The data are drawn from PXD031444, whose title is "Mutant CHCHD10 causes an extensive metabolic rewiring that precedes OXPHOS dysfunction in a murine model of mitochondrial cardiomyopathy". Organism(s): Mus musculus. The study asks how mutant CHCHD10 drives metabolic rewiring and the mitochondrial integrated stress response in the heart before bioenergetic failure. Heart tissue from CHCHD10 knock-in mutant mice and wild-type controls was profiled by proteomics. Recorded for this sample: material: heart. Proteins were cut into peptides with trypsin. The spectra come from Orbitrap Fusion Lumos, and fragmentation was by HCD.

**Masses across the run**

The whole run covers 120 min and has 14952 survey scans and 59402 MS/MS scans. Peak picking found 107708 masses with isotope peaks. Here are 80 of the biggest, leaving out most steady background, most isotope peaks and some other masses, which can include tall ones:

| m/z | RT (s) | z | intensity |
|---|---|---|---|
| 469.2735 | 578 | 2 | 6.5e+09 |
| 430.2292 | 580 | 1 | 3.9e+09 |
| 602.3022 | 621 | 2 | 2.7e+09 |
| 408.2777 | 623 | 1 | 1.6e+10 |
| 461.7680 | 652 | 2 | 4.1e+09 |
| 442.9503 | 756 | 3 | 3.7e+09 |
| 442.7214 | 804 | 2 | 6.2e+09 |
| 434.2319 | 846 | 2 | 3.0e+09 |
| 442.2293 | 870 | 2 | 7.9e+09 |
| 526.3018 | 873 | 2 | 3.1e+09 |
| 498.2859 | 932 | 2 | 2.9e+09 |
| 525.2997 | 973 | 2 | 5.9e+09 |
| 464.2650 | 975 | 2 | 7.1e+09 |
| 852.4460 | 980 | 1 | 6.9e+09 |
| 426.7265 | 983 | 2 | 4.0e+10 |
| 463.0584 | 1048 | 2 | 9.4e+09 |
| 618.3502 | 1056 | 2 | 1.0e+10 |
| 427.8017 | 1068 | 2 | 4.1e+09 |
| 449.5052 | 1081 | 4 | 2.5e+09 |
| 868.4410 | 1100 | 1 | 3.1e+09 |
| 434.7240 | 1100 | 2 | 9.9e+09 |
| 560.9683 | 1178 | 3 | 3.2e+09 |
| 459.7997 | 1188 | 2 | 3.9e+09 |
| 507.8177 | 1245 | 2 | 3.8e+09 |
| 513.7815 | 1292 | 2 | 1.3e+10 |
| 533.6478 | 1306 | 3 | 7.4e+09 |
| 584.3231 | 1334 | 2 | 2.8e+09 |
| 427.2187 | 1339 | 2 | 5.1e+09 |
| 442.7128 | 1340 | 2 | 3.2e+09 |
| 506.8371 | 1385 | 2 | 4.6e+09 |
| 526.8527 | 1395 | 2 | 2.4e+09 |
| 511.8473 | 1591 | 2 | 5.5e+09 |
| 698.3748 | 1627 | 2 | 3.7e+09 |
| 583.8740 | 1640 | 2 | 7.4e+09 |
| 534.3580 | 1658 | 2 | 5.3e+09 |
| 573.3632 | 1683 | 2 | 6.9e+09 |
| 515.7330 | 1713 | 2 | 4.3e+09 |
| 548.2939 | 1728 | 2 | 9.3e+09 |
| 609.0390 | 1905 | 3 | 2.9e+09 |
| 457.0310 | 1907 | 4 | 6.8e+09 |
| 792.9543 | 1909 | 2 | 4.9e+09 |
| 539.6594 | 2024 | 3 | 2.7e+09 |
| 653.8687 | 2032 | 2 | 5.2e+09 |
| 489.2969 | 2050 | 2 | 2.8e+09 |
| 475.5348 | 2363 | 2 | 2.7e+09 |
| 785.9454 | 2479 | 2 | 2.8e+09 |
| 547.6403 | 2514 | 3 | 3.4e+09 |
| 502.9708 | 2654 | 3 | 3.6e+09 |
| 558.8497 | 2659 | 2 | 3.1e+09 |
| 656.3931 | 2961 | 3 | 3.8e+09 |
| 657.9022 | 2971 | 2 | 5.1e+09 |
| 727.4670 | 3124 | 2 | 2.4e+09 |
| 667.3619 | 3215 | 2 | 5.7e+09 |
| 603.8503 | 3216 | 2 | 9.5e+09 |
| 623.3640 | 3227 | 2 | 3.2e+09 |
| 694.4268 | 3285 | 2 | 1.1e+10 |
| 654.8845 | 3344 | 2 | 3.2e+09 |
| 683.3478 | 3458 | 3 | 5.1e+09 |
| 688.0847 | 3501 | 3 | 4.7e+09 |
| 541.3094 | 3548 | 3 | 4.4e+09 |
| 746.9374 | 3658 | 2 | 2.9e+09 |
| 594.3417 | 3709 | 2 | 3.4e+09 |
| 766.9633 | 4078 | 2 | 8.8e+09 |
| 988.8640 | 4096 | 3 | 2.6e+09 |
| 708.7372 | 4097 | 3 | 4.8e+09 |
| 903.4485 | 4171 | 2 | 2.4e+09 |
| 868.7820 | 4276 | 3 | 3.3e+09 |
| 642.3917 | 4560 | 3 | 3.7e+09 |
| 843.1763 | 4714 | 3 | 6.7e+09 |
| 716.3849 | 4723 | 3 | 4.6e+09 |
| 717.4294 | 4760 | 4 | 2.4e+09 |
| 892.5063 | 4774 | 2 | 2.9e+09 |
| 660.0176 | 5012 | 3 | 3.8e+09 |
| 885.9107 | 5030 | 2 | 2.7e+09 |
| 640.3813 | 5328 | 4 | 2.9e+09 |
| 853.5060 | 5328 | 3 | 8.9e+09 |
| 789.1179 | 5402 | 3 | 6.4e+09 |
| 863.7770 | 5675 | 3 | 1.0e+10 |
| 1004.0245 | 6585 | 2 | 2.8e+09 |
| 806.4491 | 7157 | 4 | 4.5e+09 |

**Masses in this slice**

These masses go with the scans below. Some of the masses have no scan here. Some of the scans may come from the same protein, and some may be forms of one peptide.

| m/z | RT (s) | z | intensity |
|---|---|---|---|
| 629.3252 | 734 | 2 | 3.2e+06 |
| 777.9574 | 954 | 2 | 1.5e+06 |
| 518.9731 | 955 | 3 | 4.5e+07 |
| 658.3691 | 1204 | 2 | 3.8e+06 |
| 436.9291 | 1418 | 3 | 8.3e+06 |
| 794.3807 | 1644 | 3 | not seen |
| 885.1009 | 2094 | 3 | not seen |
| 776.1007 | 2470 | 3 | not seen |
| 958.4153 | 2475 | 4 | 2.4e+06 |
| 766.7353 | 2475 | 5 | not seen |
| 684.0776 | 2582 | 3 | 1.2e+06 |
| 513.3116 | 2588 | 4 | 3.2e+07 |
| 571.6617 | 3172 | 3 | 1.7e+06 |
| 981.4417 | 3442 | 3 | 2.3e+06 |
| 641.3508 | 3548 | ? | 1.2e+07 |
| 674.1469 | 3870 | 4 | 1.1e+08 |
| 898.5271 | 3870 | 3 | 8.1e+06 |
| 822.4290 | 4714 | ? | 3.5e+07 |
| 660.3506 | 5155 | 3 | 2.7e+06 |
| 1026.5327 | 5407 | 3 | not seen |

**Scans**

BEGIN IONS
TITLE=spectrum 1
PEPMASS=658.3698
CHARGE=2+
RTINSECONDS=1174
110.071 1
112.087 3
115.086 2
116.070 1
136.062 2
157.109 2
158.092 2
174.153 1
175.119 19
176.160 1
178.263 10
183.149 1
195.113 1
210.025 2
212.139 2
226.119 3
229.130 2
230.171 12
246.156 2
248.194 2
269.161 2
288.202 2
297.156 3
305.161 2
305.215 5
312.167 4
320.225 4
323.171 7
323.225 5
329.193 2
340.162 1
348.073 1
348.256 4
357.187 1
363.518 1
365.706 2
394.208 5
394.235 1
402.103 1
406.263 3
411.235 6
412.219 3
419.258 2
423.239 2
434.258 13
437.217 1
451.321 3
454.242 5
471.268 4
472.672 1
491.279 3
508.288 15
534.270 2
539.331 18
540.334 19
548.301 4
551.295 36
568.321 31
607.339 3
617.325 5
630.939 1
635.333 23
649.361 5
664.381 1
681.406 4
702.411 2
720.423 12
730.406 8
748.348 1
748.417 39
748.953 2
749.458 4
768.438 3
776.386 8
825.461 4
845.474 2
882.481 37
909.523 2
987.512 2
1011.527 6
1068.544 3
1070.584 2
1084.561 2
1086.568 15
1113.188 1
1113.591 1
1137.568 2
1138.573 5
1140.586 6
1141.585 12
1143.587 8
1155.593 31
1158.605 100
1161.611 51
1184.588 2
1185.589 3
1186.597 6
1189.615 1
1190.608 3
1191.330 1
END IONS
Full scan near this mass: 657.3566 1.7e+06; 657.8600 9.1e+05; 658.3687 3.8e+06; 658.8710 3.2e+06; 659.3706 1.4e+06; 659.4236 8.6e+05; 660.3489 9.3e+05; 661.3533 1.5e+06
Annotation: 748.417 b5+ | 882.481 y9+ | 551.295 y5-NH3+ | 568.321 y5+ | 635.333 b4+ | 175.119 y1+ | 434.258 b1+ | 720.423 a5+ | 730.406 b5-H2O+ | 323.171 internal PPQ | 394.208 internal PPQA | 649.361 p-H2O++ | 305.215 intact tag | 454.242 y4-NH3+ | 617.325 b4-H2O+ | 681.406 y6+ | 548.301 b3+ | 825.461 y8+ | 471.268 y4+ | 406.263 a1+ | 297.156 internal PQA | 768.438 y7+ | 112.087 immonium R-NH3 | 491.279 b2+ | 607.339 a4+ | 1070.584 b8+ | 158.092 y1-NH3+ | 246.156 y2+ | 229.130 y2-NH3+ | 845.474 b6+ | 157.109 y1-H2O+ | 664.381 y6-NH3+ | 357.187 y3-NH3+
Sequence: [TMTpro]-EGGSLPPQAR, 0.99
From: a variant or close relative of Basement membrane-specific heparan sulfate proteoglycan core protein (Hspg2, Q05793)

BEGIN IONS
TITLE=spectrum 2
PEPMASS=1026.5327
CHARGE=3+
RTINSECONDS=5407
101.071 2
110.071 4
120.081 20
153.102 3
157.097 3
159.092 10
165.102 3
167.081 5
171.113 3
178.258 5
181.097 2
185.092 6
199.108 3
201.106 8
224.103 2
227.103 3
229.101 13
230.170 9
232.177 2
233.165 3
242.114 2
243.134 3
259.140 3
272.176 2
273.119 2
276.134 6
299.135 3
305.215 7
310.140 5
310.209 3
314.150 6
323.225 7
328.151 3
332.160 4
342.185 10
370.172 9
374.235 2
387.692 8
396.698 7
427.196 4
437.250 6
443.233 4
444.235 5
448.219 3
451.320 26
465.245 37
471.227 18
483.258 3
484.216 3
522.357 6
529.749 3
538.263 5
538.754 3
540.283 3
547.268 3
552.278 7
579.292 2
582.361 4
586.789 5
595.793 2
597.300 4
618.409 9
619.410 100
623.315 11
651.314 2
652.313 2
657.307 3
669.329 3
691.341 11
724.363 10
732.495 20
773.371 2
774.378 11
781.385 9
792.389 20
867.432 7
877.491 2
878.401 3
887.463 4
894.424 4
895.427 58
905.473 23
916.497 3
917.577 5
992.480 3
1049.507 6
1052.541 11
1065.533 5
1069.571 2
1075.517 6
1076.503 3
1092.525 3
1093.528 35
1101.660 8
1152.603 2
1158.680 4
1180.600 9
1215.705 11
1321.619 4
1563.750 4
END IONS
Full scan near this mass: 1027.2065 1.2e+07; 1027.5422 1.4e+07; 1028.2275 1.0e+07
Annotation: 619.410 y3+ | 895.427 b6+ | 465.245 b1+ | 1093.528 b8+ | 451.320 y1+ | 732.495 y4+ | 471.227 internal PMLE | 229.101 internal PM | 1215.705 y10+ | 623.315 b3+ | 159.092 immonium W | 342.185 internal PML | 724.363 b4+ | 781.385 b5+ | 370.172 internal TGNP | 1101.660 y8+ | 201.106 internal PM-CO | 867.432 a6+ | 552.278 b2+ | 305.215 intact tag | 522.357 y2+ | 185.092 internal PS | 437.250 a1+ | 1075.517 b8-H2O+ | 167.081 internal PS-H2O | 917.577 y6+ | 1065.533 a8+ | 1563.750 b12+ | 1158.680 y9+ | 1321.619 b10+ | 443.233 internal TPML | 669.329 internal PTPMLE | 1076.503 b8-NH3+ | 878.401 b6-NH3+ | 992.480 b7+ | 171.113 internal IG | 157.097 internal PS-CO | 199.108 internal PT | 243.134 internal LE | 310.209 y3++ | 483.258 internal PSGQL | 540.283 internal PTPML | 657.307 internal PMLEW | 299.135 internal GGPS | 101.071 immonium Q | 242.114 internal GPS | 273.119 internal TGN | 224.103 internal GPS-H2O | 181.097 internal PT-H2O
Sequence: [TMTpro]-C[Carbamidomethyl]SATGNPTPMLEWIGGPSGQLPAK[TMTpro], 0.90
From: Basement membrane-specific heparan sulfate proteoglycan core protein (Hspg2, Q05793)

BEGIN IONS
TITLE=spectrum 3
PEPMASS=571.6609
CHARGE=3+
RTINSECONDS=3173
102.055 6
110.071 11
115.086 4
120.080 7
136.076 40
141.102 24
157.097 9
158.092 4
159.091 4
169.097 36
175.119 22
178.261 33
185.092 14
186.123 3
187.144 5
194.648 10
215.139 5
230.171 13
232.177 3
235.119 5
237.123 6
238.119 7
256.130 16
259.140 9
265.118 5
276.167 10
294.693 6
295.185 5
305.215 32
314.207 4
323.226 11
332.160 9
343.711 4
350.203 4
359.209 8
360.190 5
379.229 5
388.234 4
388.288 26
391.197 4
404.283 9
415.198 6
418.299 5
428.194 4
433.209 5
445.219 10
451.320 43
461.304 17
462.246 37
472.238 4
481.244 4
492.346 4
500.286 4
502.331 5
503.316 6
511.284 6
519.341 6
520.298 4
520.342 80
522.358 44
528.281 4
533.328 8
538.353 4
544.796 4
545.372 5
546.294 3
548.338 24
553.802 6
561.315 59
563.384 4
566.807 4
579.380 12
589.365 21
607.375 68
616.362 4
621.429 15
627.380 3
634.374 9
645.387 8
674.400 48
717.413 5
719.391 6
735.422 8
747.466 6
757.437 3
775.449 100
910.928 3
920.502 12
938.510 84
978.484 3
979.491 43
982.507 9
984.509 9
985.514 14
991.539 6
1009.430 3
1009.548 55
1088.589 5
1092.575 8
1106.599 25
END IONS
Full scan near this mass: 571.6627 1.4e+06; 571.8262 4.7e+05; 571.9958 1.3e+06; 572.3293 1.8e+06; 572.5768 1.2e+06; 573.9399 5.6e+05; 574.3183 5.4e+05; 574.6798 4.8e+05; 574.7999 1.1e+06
Annotation: 520.342 b2+ | 607.375 b3+ | 561.315 y4+ | 1009.548 y8+ | 674.400 y5+ | 136.076 immonium Y | 462.246 y3+ | 169.097 internal PA | 305.215 intact tag | 1106.599 y9+ | 141.102 internal PA-CO | 175.119 y1+ | 589.365 b3-H2O+ | 256.130 internal SPA | 185.092 internal SP | 579.380 a3+ | 276.167 y2+ | 445.219 y3-NH3+ | 157.097 internal SP-CO | 259.140 y2-NH3+ | 332.160 internal PAY | 238.119 internal SPA-H2O | 991.539 y8-H2O+ | 511.284 b7-H2O++ | 237.123 internal YT-CO | 503.316 b2-NH3+ | 553.802 y9++ | 502.331 b2-H2O+ | 187.144 internal TL-CO | 379.229 b5-H2O++ | 433.209 internal PAYT | 295.185 b3-H2O++ | 215.139 internal TL | 265.118 internal YT | 1088.589 y9-H2O+ | 159.091 immonium W | 492.346 a2+ | 314.207 internal TLV | 388.234 b5++ | 500.286 internal TLVW | 544.796 y9-H2O++ | 158.092 y1-NH3+ | 343.711 b4-H2O++ | 757.437 y6-H2O+ | 546.294 internal PAYTL
Sequence: SK[TMTpro]SPAYTLVWTR, 0.99
From: Basement membrane-specific heparan sulfate proteoglycan core protein (Hspg2, Q05793)

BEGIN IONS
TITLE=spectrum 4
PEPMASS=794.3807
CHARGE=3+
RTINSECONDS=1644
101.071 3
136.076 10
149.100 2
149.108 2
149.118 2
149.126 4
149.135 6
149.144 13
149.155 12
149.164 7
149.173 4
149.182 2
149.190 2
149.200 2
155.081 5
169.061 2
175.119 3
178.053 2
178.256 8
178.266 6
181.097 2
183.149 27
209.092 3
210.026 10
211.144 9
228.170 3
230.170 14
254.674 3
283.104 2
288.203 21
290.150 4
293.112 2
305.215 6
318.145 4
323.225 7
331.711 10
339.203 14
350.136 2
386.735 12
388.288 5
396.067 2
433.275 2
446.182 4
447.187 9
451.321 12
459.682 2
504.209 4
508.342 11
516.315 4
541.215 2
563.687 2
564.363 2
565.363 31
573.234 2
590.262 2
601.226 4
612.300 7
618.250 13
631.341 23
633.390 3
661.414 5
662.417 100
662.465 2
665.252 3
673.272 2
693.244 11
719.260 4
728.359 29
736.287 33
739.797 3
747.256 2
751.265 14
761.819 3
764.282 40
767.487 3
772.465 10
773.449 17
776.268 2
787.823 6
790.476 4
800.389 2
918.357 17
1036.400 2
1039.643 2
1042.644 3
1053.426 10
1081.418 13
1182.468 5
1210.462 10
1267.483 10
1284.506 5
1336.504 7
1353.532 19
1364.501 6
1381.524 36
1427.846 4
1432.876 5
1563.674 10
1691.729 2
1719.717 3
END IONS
Annotation: 662.417 y4+ | 764.282 b6+ | 1381.524 b12+ | 736.287 a6+ | 565.363 y3+ | 183.149 internal PI-CO | 1353.532 a12+ | 773.449 y5-NH3+ | 918.357 b8+ | 339.203 internal PIQ | 1081.418 b9+ | 618.250 internal PGYEGN | 451.321 y1+ | 508.342 y2+ | 693.244 b5+ | 1210.462 b10+ | 331.711 y4++ | 1267.483 b11+ | 1053.426 a9+ | 136.076 immonium Y | 211.144 internal PI | 447.187 internal PGYE | 305.215 intact tag | 787.823 b14-NH3++ | 1364.501 b12-NH3+ | 1182.468 a10+ | 155.081 internal PG | 318.145 internal PGY | 504.209 internal PGYEG | 446.182 b3+ | 790.476 y5+ | 101.071 immonium Q | 254.674 y2++ | 739.797 b13++ | 665.252 a5+ | 1719.717 b15+ | 350.136 internal GYE | 1691.729 a15+ | 541.215 b9++ | 747.256 b6-NH3+ | 293.112 internal YE | 459.682 b8++
Sequence: RC[Carbamidomethyl]ESC[Carbamidomethyl]APGYEGNPIQPGGK[TMTpro], 0.99
From: Basement membrane-specific heparan sulfate proteoglycan core protein (Hspg2, Q05793)

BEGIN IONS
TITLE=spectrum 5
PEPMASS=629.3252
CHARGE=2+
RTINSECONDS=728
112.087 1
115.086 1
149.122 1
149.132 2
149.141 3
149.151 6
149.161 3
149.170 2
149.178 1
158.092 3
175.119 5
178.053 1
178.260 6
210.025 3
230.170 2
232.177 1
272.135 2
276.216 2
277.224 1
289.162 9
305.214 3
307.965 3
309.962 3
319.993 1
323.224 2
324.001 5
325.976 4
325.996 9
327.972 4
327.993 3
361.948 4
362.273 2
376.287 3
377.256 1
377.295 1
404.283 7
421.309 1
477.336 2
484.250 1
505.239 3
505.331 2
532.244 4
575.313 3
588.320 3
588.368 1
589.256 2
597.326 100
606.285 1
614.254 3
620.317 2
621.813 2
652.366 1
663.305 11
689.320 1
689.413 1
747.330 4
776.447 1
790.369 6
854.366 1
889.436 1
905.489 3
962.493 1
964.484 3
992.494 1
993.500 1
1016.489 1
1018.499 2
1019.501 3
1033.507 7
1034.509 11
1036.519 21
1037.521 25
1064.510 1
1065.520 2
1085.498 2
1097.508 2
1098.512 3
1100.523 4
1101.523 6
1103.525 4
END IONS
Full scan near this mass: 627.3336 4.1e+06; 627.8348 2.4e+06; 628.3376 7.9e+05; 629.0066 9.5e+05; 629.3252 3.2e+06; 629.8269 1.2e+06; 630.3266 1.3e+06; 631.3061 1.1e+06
Annotation: 597.326 p-CH4SO++ | 289.162 y3+ | 404.283 b1+ | 790.369 y8-CH4SO+ | 175.119 y1+ | 305.214 intact tag | 376.287 a1+ | 505.239 y5+ | 158.092 y1-NH3+ | 905.489 b6-CH4SO+ | 1065.520 b8-H2O+ | 620.317 p-H2O++ | 272.135 y3-NH3+ | 477.336 a2+ | 505.331 b2+ | 589.256 y6-NH3+ | 606.285 y6+ | 689.413 b4-CH4SO+ | 776.447 b5-CH4SO+ | 854.366 y8+ | 652.366 b3+ | 689.320 y7-CH4SO+ | 112.087 immonium R-NH3 | 588.368 b3-CH4SO+
Sequence: [TMTpro]-VTM[Oxidation]TSEGGR, 0.90
From: Basement membrane-specific heparan sulfate proteoglycan core protein (Hspg2, Q05793)

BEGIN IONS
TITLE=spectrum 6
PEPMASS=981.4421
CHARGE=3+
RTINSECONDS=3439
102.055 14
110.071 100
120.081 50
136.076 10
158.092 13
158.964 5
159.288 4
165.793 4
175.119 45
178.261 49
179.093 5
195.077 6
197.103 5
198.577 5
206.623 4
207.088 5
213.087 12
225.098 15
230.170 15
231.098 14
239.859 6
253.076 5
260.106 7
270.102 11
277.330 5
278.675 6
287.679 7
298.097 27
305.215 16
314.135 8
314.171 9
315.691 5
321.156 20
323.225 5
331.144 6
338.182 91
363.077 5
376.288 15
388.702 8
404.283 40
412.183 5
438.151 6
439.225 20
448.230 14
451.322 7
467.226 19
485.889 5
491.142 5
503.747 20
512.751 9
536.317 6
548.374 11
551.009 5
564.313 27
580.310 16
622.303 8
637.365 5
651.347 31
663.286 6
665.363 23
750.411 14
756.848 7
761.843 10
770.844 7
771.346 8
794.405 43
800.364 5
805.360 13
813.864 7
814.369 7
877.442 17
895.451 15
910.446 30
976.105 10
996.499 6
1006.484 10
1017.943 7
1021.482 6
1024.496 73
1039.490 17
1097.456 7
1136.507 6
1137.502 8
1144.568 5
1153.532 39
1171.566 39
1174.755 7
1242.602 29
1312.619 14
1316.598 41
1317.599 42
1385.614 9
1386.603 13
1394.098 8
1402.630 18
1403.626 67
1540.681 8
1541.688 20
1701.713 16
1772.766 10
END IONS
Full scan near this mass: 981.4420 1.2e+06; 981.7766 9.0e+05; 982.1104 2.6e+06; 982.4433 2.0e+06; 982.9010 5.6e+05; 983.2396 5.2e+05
Annotation: 110.071 immonium H | 338.182 y2+ | 1024.496 b6+ | 1403.626 y11+ | 120.081 immonium F | 175.119 y1+ | 794.405 b4+ | 1317.599 y10+ isotope | 1316.598 y10+ | 404.283 b1+ | 1153.532 y9+ | 1171.566 b7+ | 651.347 y5+ | 910.446 y7+ | 1242.602 b8+ | 564.313 b2+ | 298.097 internal C[Carbamidomethyl]H | 665.363 b3+ | 321.156 y2-NH3+ | 467.226 y3+ | 1402.630 b9+ | 877.442 b5-H2O+ | 1039.490 y8+ | 580.310 y4+ | 305.215 intact tag | 895.451 b5+ | 225.098 internal HS | 376.288 a1+ | 102.055 immonium E | 231.098 internal TE | 750.411 y6+ | 158.092 y1-NH3+ | 1386.603 y11-NH3+ | 213.087 internal TE-H2O | 270.102 internal C[Carbamidomethyl]H-CO | 761.843 y12-H2O++ | 1006.484 b6-H2O+ | 136.076 immonium Y | 1385.614 y11-H2O+ | 314.171 internal ALE | 1137.502 y9-NH3+ isotope | 771.346 y12++ isotope | 1540.681 y12+ | 814.369 b11++ isotope | 770.844 y12++ | 260.106 internal C[Carbamidomethyl]V | 813.864 b11++ | 536.317 a2+ | 331.144 internal C[Carbamidomethyl]VA | 1021.482 y8-H2O+ | 1136.507 y9-NH3+ | 996.499 a6+ | 637.365 a3+ | 207.088 internal HS-H2O | 197.103 internal HS-CO
Sequence: [TMTpro]-VC[Carbamidomethyl]TETEFAC[Carbamidomethyl]HSYNEC[Carbamidomethyl]VALEYR, 0.99
From: Basement membrane-specific heparan sulfate proteoglycan core protein (Hspg2, Q05793)

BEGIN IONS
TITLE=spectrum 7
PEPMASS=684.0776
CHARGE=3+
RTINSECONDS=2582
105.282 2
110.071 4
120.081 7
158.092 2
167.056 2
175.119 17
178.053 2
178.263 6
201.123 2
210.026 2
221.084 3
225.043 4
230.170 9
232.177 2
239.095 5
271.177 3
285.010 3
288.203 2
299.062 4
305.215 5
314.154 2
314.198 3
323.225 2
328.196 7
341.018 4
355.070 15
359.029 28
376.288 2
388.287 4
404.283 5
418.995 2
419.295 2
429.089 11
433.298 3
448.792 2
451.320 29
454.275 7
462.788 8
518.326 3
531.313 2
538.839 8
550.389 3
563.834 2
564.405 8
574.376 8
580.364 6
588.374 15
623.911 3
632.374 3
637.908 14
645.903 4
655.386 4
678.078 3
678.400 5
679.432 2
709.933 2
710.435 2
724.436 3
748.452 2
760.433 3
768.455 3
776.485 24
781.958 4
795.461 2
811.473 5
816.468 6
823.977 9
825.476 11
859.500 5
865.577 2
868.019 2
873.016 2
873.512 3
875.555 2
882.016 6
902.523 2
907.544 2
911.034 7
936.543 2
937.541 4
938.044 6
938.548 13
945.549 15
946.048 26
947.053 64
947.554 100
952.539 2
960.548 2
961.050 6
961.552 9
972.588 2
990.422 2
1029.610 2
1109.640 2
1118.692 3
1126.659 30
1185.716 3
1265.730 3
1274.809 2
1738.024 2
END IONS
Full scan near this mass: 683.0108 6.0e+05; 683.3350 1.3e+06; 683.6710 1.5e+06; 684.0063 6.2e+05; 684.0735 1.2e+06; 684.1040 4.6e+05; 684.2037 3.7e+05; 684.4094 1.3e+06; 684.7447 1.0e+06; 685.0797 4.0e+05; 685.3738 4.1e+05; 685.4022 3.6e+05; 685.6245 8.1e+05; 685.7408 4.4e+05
Annotation: 1126.659 y11+ | 175.119 y1+ | 825.476 b14++ | 823.977 y16++ | 462.788 b6++ | 328.196 b4++ | 454.275 b6-NH3++ | 816.468 b14-H2O++ | 882.016 b15++ | 305.215 intact tag | 678.400 p-NH3+++ | 859.500 y8+ | 404.283 b1+ | 781.958 b13++ | 655.386 b4+ | 110.071 immonium H | 645.903 b10++ | 873.512 b15-H2O++ isotope | 1265.730 y12-NH3+ | 271.177 y2-NH3+ | 518.326 b3+ | 760.433 y7+ | 678.078 p-H2O+++ | 632.374 y6+ | 873.016 b15-H2O++ | 710.435 b11++ isotope | 709.933 b11++ | 1029.610 y10+ | 531.313 b8-NH3++ | 907.544 b6-NH3+ | 376.288 a1+ | 563.834 y11++ | 288.203 y2+ | 1109.640 y11-NH3+ | 972.588 y9+ | 795.461 y15++ | 158.092 y1-NH3+
Sequence: [TMTpro]-VGGHLRPGIVQSGSIIR, 0.99
From: a variant or close relative of Basement membrane-specific heparan sulfate proteoglycan core protein (Hspg2, Q05793)

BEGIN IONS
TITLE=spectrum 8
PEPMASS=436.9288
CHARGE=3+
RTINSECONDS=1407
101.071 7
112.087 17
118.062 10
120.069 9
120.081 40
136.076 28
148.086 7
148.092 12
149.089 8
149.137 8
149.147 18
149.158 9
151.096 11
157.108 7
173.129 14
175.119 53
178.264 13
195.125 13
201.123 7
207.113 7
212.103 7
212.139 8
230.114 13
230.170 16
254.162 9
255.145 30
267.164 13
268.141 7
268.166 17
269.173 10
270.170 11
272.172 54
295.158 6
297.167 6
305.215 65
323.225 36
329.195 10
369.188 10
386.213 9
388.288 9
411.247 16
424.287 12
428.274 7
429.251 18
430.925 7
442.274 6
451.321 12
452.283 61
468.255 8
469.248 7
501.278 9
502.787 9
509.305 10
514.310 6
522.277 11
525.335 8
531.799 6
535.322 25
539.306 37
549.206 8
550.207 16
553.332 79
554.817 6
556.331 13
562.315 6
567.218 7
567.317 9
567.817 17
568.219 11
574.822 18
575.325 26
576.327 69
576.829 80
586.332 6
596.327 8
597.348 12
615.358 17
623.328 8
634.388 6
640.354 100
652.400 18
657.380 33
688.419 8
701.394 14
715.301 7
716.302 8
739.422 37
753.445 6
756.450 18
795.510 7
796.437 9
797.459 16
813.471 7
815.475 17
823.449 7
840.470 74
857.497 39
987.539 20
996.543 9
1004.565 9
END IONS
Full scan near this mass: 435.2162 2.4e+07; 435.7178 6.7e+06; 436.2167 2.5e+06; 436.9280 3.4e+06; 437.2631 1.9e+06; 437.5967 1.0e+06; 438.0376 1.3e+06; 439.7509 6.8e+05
Annotation: 640.354 y5-NH3+ | 553.332 b2+ | 840.470 y7-NH3+ | 305.215 intact tag | 452.283 b1+ | 272.172 y2+ | 175.119 y1+ | 120.081 immonium F | 857.497 y7+ | 539.306 y4-NH3+ | 739.422 y6-NH3+ | 657.380 y5+ | 255.145 y2-NH3+ | 535.322 b2-H2O+ | 652.400 b3+ | 756.450 y6+ | 429.251 y7++ | 112.087 immonium R-NH3 | 411.247 y3-NH3+ | 173.129 internal TV-CO | 556.331 y4+ | 230.114 internal TQ | 424.287 a1+ | 329.195 y5++ | 386.213 internal TQR | 254.162 y2-H2O+ | 525.335 a2+ | 430.925 p-H2O+++ | 201.123 internal TV | 212.103 internal TQ-H2O | 428.274 y3+ | 157.108 y1-H2O+ | 101.071 immonium Q | 634.388 b3-H2O+ | 753.445 b4+
Sequence: [TMTpro]-FTVTQRPR, 0.99
From: a variant or close relative of Basement membrane-specific heparan sulfate proteoglycan core protein (Hspg2, Q05793)

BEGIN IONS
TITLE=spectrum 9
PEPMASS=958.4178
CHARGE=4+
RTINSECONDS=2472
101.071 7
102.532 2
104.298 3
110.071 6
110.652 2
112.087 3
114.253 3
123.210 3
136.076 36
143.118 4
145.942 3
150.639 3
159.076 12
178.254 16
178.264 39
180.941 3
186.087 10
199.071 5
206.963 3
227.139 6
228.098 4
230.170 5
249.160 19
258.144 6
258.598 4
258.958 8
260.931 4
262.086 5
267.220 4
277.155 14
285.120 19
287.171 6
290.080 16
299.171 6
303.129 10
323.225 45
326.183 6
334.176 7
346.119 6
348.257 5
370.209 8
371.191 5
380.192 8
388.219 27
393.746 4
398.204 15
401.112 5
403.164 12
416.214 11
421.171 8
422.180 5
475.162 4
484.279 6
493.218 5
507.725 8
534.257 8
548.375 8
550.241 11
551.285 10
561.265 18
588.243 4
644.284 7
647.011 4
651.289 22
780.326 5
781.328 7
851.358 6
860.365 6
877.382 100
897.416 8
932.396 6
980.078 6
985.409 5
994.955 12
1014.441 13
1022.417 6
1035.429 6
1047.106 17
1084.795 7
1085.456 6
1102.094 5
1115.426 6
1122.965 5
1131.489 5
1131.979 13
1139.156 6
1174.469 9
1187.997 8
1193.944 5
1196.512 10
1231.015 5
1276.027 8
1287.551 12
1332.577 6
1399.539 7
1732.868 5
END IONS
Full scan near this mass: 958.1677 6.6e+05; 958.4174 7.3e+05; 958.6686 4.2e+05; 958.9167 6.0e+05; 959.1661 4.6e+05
Annotation: 877.382 y8+ | 136.076 immonium Y | 651.289 y6+ | 1014.441 y9+ | 403.164 internal C[Carbamidomethyl]EL | 1287.551 y11+ | 550.241 y5+ | 1174.469 y10+ | 507.725 y9++ | 101.071 immonium Q | 334.176 internal GLY | 781.328 y7+ isotope | 644.284 y11++ | 860.365 y8-NH3+ | 299.171 internal LGQ | 346.119 internal GQC[Carbamidomethyl] | 258.144 internal SGL | 110.071 immonium H | 780.326 y7+ | 422.180 y3+ | 493.218 y4+ | 475.162 internal GQC[Carbamidomethyl]E | 112.087 immonium R-NH3
Sequence: [TMTpro]-TGSGLYLGQC[Carbamidomethyl]ELC[Carbamidomethyl]EC[Carbamidomethyl]NGHSDLC[Carbamidomethyl]HPETGAC[Carbamidomethyl]SR isolated at M+1, 0.75; [TMTpro]-TGSGLYLGQC[Carbamidomethyl]ELC[Carbamidomethyl]EC[Carbamidomethyl]N[Deamidated]GHSDLC[Carbamidomethyl]HPETGAC[Carbamidomethyl]SR, 0.15
The 1 Da shift has two readings: isotope or deamidation.
From: Basement membrane-specific heparan sulfate proteoglycan core protein (Hspg2, Q05793)

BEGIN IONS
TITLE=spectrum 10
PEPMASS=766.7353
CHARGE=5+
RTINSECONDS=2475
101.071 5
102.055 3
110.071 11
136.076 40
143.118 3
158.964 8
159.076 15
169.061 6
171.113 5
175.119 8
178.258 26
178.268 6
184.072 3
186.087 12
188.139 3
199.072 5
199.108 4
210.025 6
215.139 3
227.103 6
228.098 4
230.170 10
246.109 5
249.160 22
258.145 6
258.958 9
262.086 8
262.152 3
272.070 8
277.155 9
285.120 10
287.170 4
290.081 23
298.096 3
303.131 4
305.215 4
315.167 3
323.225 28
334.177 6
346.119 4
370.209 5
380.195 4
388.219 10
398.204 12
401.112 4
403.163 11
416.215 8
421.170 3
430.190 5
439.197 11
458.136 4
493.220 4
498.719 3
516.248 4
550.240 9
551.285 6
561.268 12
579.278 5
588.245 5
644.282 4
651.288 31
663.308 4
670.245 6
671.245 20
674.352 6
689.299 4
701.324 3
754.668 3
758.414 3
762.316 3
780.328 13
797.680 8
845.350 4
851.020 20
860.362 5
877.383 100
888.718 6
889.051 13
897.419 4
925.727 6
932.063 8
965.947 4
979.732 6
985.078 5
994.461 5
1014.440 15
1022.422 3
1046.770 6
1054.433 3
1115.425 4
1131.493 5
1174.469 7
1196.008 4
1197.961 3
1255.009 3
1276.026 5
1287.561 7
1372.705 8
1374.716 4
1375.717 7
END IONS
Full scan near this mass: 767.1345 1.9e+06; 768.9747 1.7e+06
Annotation: 877.383 y8+ | 136.076 immonium Y | 651.288 y6+ | 1014.440 y9+ | 780.328 y7+ | 110.071 immonium H | 439.197 y8++ | 403.163 internal C[Carbamidomethyl]EL | 550.240 y5+ | 175.119 y1+ | 1174.469 y10+ | 1287.561 y11+ | 334.177 internal GLY | 258.145 internal SGL | 860.362 y8-NH3+ | 101.071 immonium Q | 430.190 y8-H2O++ | 1115.425 y19-NH3++ | 346.119 internal GQC[Carbamidomethyl] | 493.220 y4+ | 644.282 y11++ | 305.215 intact tag | 262.152 y2+ | 498.719 y9-H2O++ | 102.055 immonium E | 762.316 y7-H2O+ | 315.167 internal GSGL
Sequence: [TMTpro]-TGSGLYLGQC[Carbamidomethyl]ELC[Carbamidomethyl]EC[Carbamidomethyl]NGHSDLC[Carbamidomethyl]HPETGAC[Carbamidomethyl]SR, 0.90
From: Basement membrane-specific heparan sulfate proteoglycan core protein (Hspg2, Q05793)

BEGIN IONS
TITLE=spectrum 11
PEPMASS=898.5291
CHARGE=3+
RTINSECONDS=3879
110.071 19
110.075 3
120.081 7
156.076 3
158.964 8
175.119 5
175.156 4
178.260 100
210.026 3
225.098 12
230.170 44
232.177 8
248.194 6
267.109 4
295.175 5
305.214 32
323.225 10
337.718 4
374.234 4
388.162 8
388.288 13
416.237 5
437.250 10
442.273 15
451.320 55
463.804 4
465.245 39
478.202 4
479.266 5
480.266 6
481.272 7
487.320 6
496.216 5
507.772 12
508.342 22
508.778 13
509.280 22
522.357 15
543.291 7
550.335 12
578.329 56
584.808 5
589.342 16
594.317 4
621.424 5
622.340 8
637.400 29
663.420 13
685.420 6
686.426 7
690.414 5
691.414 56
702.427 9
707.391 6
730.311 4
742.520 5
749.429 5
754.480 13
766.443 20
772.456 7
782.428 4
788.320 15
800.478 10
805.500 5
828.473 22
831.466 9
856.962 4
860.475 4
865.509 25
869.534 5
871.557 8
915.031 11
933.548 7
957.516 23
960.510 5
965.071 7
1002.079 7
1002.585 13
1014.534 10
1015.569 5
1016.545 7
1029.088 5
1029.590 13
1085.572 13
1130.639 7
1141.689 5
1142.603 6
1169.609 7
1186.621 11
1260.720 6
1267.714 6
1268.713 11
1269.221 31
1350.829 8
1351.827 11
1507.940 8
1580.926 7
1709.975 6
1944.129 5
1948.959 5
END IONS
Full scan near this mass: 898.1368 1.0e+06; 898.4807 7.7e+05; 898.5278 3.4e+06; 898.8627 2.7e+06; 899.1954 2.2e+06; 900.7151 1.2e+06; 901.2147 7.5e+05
Annotation: 691.414 b3+ | 578.329 b2+ | 451.320 y1+ | 465.245 b1+ | 305.214 intact tag | 637.400 y2+ | 865.509 y4+ | 957.516 b5+ | 828.473 b4+ | 766.443 y3+ | 110.071 immonium H | 754.480 y7++ | 1002.585 y12++ isotope | 663.420 a3+ | 1085.572 b7+ | 507.772 b6++ | 550.335 a2+ | 915.031 b11++ | 1186.621 b8+ | 437.250 a1+ | 800.478 a4+ | 1014.534 b6+ | 871.557 internal PIK[TMTpro]VE | 1507.940 y7+ | 543.291 b7++ | 1002.079 y12++ | 933.548 y11++ | 479.266 b5++ | 584.808 b8-H2O++ | 742.520 internal PIK[TMTpro]V | 1029.088 b13++ | 267.109 internal HE
Sequence: [TMTpro]-C[Carbamidomethyl]LIHEGATPIK[TMTpro]VEWK[TMTpro], 0.99
From: a variant or close relative of Basement membrane-specific heparan sulfate proteoglycan core protein (Hspg2, Q05793)

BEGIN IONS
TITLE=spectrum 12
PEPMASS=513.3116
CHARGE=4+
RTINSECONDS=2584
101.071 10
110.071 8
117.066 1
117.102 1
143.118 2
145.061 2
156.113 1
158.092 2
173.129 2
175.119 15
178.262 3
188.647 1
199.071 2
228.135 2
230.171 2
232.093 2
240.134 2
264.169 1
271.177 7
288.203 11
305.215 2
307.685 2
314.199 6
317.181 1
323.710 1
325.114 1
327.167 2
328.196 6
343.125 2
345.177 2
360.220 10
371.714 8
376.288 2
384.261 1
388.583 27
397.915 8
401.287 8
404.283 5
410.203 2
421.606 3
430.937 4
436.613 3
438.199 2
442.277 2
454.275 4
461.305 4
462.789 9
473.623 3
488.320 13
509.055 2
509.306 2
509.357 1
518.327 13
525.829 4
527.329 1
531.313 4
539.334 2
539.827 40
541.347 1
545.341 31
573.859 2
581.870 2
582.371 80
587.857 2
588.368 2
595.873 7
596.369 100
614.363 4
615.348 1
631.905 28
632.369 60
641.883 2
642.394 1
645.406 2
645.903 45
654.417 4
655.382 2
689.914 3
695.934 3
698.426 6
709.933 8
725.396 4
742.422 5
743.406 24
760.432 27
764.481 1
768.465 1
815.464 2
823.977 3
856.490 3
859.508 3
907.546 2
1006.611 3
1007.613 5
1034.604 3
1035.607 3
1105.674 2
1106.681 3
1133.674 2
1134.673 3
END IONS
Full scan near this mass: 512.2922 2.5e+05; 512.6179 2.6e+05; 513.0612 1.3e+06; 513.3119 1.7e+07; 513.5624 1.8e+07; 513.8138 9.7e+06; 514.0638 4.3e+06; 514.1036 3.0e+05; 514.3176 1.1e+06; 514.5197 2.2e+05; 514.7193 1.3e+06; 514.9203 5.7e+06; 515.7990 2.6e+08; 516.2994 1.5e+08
Same neutral mass as scan 7, in a different charge state and at about the same time. Shared peaks include scan 7's b10++, b11++, y1+, y2+, y6+, y7+, y8+ and y16++.
Annotation: 596.369 b9++ | 632.369 y6+ | 645.903 b10++ | 539.827 b8++ | 545.341 y5+ | 760.432 y7+ | 743.406 y7-NH3+ | 175.119 y1+ | 518.327 b3+ | 488.320 y4+ | 288.203 y2+ | 101.071 immonium Q | 360.220 b8+++ | 462.789 b6++ | 709.933 b11++ | 401.287 y3+ | 110.071 immonium H | 371.714 y7-H2O++ | 397.915 b9+++ | 271.177 y2-NH3+ | 328.196 b4++ | 698.426 y13++ | 742.422 y7-H2O+ | 404.283 b1+ | 454.275 b6-NH3++ | 430.937 b10+++ | 531.313 b8-NH3++ | 614.363 y6-H2O+ | 461.305 b2+ | 689.914 y13-NH3++ | 823.977 y16++ | 859.508 y8+ | 473.623 b11+++ | 305.215 intact tag | 509.306 p-NH3++++ isotope | 232.093 internal SGS | 655.382 b4+ | 345.177 internal SGSI | 587.857 b9-NH3++ | 815.464 y16-NH3++ | 641.883 y12++ | 509.055 p-NH3++++ | 307.685 y6-H2O++ | 376.288 a1+ | 907.546 b6-NH3+ | 158.092 y1-NH3+ | 228.135 internal VQ | 145.061 internal SG | 384.261 y3-NH3+ | 527.329 y5-H2O+ | 768.465 b5+ | 615.348 y6-NH3+ | 264.169 y5-H2O++ | 117.066 internal SG-CO
Sequence: [TMTpro]-VGGHLRPGIVQSGSIIR, 0.99
From: a variant or close relative of Basement membrane-specific heparan sulfate proteoglycan core protein (Hspg2, Q05793)

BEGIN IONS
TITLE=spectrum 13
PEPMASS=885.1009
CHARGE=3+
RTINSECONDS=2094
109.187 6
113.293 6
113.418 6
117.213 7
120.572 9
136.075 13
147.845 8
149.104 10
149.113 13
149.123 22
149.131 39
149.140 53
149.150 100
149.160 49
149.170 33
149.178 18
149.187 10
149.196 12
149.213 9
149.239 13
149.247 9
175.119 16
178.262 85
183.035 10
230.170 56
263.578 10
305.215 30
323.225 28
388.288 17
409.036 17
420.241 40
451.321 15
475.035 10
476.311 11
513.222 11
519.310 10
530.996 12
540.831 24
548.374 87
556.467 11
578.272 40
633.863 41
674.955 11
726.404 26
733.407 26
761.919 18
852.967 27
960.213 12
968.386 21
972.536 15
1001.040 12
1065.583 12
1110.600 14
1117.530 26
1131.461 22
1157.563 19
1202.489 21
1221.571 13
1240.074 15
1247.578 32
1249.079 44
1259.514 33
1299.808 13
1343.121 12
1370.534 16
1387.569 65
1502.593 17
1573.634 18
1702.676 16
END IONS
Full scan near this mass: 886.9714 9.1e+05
Annotation: 1387.569 y12+ | 633.863 b6++ | 420.241 b1+ | 578.272 y5+ | 1259.514 y11+ | 305.215 intact tag | 1117.530 y17++ | 726.404 b8++ | 540.831 b4++ | 1131.461 y9+ | 968.386 y8+ | 1202.489 y10+ | 1573.634 y14+ | 761.919 b9++ | 1502.593 y13+ | 1370.534 y12-NH3+ | 175.119 y1+ | 1702.676 y15+ | 136.075 immonium Y | 476.311 b3++ | 519.310 b2+
Sequence: [TMTpro]-DVK[TMTpro]EADQGAYTC[Carbamidomethyl]EAMNSR, 0.99
From: Basement membrane-specific heparan sulfate proteoglycan core protein (Hspg2, Q05793)

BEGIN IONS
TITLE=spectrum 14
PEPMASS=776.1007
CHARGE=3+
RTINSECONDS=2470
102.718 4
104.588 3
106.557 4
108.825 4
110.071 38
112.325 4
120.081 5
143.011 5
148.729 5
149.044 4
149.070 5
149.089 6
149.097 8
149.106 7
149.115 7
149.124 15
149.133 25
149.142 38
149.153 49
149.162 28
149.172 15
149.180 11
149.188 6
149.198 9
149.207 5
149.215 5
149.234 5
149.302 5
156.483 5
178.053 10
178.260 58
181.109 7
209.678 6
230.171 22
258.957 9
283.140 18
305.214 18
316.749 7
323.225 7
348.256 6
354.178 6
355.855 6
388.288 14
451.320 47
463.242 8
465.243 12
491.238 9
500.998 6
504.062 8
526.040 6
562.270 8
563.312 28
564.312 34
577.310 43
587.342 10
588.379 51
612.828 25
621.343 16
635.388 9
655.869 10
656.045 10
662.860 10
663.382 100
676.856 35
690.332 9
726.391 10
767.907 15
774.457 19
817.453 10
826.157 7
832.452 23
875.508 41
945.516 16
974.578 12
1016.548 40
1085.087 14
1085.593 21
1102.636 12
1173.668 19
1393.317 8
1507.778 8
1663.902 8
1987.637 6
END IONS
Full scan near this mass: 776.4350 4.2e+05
Annotation: 663.382 b3+ | 588.379 y2+ | 451.320 y1+ | 577.310 b8++ | 875.508 y4+ | 1016.548 b7+ | 110.071 immonium H | 676.856 b10++ | 564.312 b2+ | 612.828 b9++ | 832.452 y12++ | 1085.593 y6-NH3+ | 1173.668 y7+ | 774.457 y3+ | 283.140 internal PGQ | 305.214 intact tag | 945.516 b6+ | 767.907 b12-H2O++ | 974.578 y5+ | 465.243 b1+ | 1102.636 y6+ | 587.342 y7++ | 655.869 y8++ | 726.391 b11++ | 817.453 b5+ | 635.388 a3+ | 491.238 internal PGQAH | 1663.902 y12+ | 562.270 internal PGQAHA | 354.178 internal PGQA
Sequence: [TMTpro]-C[Carbamidomethyl]VVPGQAHAQVTWHK[TMTpro], 0.99
From: Basement membrane-specific heparan sulfate proteoglycan core protein (Hspg2, Q05793)

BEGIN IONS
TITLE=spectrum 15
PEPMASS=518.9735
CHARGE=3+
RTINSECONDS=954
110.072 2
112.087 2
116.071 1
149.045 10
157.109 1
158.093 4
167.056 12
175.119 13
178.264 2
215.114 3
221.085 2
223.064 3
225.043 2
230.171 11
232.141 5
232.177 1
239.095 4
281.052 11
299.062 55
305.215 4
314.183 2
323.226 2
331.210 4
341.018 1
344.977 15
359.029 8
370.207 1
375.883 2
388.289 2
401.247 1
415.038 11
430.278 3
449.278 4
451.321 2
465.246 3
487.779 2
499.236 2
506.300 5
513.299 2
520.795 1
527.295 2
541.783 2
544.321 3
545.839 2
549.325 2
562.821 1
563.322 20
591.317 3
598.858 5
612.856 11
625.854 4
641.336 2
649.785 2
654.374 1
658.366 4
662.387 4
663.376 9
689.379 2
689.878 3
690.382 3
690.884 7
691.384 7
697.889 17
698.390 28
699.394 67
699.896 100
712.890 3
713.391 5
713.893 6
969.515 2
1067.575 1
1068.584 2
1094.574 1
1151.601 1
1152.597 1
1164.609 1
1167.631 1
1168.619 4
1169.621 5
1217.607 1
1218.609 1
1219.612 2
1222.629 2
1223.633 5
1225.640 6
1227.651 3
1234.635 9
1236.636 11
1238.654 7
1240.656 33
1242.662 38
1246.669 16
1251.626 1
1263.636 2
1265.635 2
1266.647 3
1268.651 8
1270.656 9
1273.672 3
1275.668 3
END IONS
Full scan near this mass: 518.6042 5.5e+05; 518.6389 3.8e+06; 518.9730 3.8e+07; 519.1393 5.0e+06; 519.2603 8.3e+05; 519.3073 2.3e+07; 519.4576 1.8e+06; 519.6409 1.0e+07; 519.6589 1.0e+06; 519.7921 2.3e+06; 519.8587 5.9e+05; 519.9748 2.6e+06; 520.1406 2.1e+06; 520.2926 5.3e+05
Annotation: 563.322 b4++ | 175.119 y1+ | 612.856 b5++ | 506.300 b3++ | 232.141 y2+ | 449.278 b2++ | 331.210 y3+ | 158.093 y1-NH3+ | 305.215 intact tag | 662.387 b6++ | 658.366 y6+ | 430.278 y4+ | 544.321 y5+ | 215.114 y2-NH3+ | 465.246 b1+ | 513.299 p-NH3+++ | 112.087 immonium R-NH3 | 527.295 y5-NH3+ | 641.336 y6-NH3+ | 545.839 y7++ | 314.183 y3-NH3+ | 157.109 y1-H2O+
Sequence: [TMTpro]-C[Carbamidomethyl]K[TMTpro]NNVVGR, 0.90
From: Basement membrane-specific heparan sulfate proteoglycan core protein (Hspg2, Q05793)

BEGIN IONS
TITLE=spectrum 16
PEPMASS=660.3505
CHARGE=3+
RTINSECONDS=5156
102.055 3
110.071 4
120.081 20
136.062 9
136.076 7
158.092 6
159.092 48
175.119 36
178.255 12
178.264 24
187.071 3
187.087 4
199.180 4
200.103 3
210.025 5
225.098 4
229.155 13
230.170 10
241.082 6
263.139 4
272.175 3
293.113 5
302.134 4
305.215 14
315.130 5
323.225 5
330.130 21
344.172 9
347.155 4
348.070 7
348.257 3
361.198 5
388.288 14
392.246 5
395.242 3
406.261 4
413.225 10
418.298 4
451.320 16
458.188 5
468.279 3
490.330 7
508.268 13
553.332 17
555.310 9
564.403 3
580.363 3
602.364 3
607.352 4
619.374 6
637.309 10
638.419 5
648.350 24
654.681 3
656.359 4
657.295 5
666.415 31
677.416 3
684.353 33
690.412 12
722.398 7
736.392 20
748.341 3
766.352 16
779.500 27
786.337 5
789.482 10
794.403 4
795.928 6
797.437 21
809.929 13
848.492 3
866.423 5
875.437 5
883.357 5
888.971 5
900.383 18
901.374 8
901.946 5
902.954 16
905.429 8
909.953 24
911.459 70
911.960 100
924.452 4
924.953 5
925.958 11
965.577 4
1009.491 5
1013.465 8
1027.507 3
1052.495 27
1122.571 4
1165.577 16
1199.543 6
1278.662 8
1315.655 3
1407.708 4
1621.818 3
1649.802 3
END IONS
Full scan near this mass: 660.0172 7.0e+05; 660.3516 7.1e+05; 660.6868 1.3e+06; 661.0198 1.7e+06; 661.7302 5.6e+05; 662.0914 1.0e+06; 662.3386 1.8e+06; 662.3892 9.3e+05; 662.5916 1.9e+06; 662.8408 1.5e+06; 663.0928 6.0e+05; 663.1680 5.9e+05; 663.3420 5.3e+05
Annotation: 159.092 immonium W | 175.119 y1+ | 684.353 b3+ | 1052.495 y7-NH3+ | 648.350 y9++ | 797.437 b4+ | 120.081 immonium F | 736.392 b9++ | 1165.577 y8-NH3+ | 766.352 y5+ | 305.215 intact tag | 809.929 b10++ | 508.268 y3+ | 637.309 y4+ | 555.310 b2+ | 344.172 y2-NH3+ | 905.429 y6-NH3+ | 1278.662 y9-NH3+ | 136.076 immonium Y | 158.092 y1-NH3+ | 361.198 y2+ | 392.246 b1+ | 607.352 b7++ | 1407.708 y10-NH3+ | 794.403 y11++ | 656.359 a3+ | 102.055 immonium E | 654.681 p-NH3+++ | 748.341 y5-H2O+
Sequence: [TMTpro]-SYEIIFREEFWR, 0.99
From: Basement membrane-specific heparan sulfate proteoglycan core protein (Hspg2, Q05793)

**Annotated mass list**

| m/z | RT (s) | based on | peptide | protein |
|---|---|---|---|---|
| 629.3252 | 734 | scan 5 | [TMTpro]-VTM[Oxidation]TSEGGR | Hspg2 |
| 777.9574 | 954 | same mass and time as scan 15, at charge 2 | [TMTpro]-C[Carbamidomethyl]K[TMTpro]NNVVGR | Hspg2 |
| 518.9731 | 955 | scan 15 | [TMTpro]-C[Carbamidomethyl]K[TMTpro]NNVVGR | Hspg2 |
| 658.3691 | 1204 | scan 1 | [TMTpro]-EGGSLPPQAR | a variant or close relative of Hspg2 |
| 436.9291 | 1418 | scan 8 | [TMTpro]-FTVTQRPR | a variant or close relative of Hspg2 |
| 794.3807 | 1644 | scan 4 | RC[Carbamidomethyl]ESC[Carbamidomethyl]APGYEGNPIQPGGK[TMTpro] | Hspg2 |
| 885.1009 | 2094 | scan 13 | [TMTpro]-DVK[TMTpro]EADQGAYTC[Carbamidomethyl]EAMNSR | Hspg2 |
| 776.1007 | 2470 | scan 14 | [TMTpro]-C[Carbamidomethyl]VVPGQAHAQVTWHK[TMTpro] | Hspg2 |
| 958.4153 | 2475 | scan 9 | [TMTpro]-TGSGLYLGQC[Carbamidomethyl]ELC[Carbamidomethyl]EC[Carbamidomethyl]NGHSDLC[Carbamidomethyl]HPETGAC[Carbamidomethyl]SR isolated at M+1 (uncertain) | Hspg2 |
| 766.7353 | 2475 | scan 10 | [TMTpro]-TGSGLYLGQC[Carbamidomethyl]ELC[Carbamidomethyl]EC[Carbamidomethyl]NGHSDLC[Carbamidomethyl]HPETGAC[Carbamidomethyl]SR | Hspg2 |
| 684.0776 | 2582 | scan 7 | [TMTpro]-VGGHLRPGIVQSGSIIR | a variant or close relative of Hspg2 |
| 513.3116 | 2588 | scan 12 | [TMTpro]-VGGHLRPGIVQSGSIIR | a variant or close relative of Hspg2 |
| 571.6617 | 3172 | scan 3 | SK[TMTpro]SPAYTLVWTR | Hspg2 |
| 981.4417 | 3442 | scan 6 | [TMTpro]-VC[Carbamidomethyl]TETEFAC[Carbamidomethyl]HSYNEC[Carbamidomethyl]VALEYR | Hspg2 |
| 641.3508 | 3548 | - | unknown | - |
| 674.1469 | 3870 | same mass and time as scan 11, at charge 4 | [TMTpro]-C[Carbamidomethyl]LIHEGATPIK[TMTpro]VEWK[TMTpro] | a variant or close relative of Hspg2 |
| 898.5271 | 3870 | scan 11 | [TMTpro]-C[Carbamidomethyl]LIHEGATPIK[TMTpro]VEWK[TMTpro] | a variant or close relative of Hspg2 |
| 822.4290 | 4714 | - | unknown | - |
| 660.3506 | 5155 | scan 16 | [TMTpro]-SYEIIFREEFWR | Hspg2 |
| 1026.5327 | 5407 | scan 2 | [TMTpro]-C[Carbamidomethyl]SATGNPTPMLEWIGGPSGQLPAK[TMTpro] | Hspg2 |

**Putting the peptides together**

- Scans 1, 2, 3, 4, 5, 6, 7, 8, 9, 10, 11, 12, 13, 14, 15 and 16: 14 peptides of Basement membrane-specific heparan sulfate proteoglycan core protein (Hspg2, Q05793) or of its close relatives.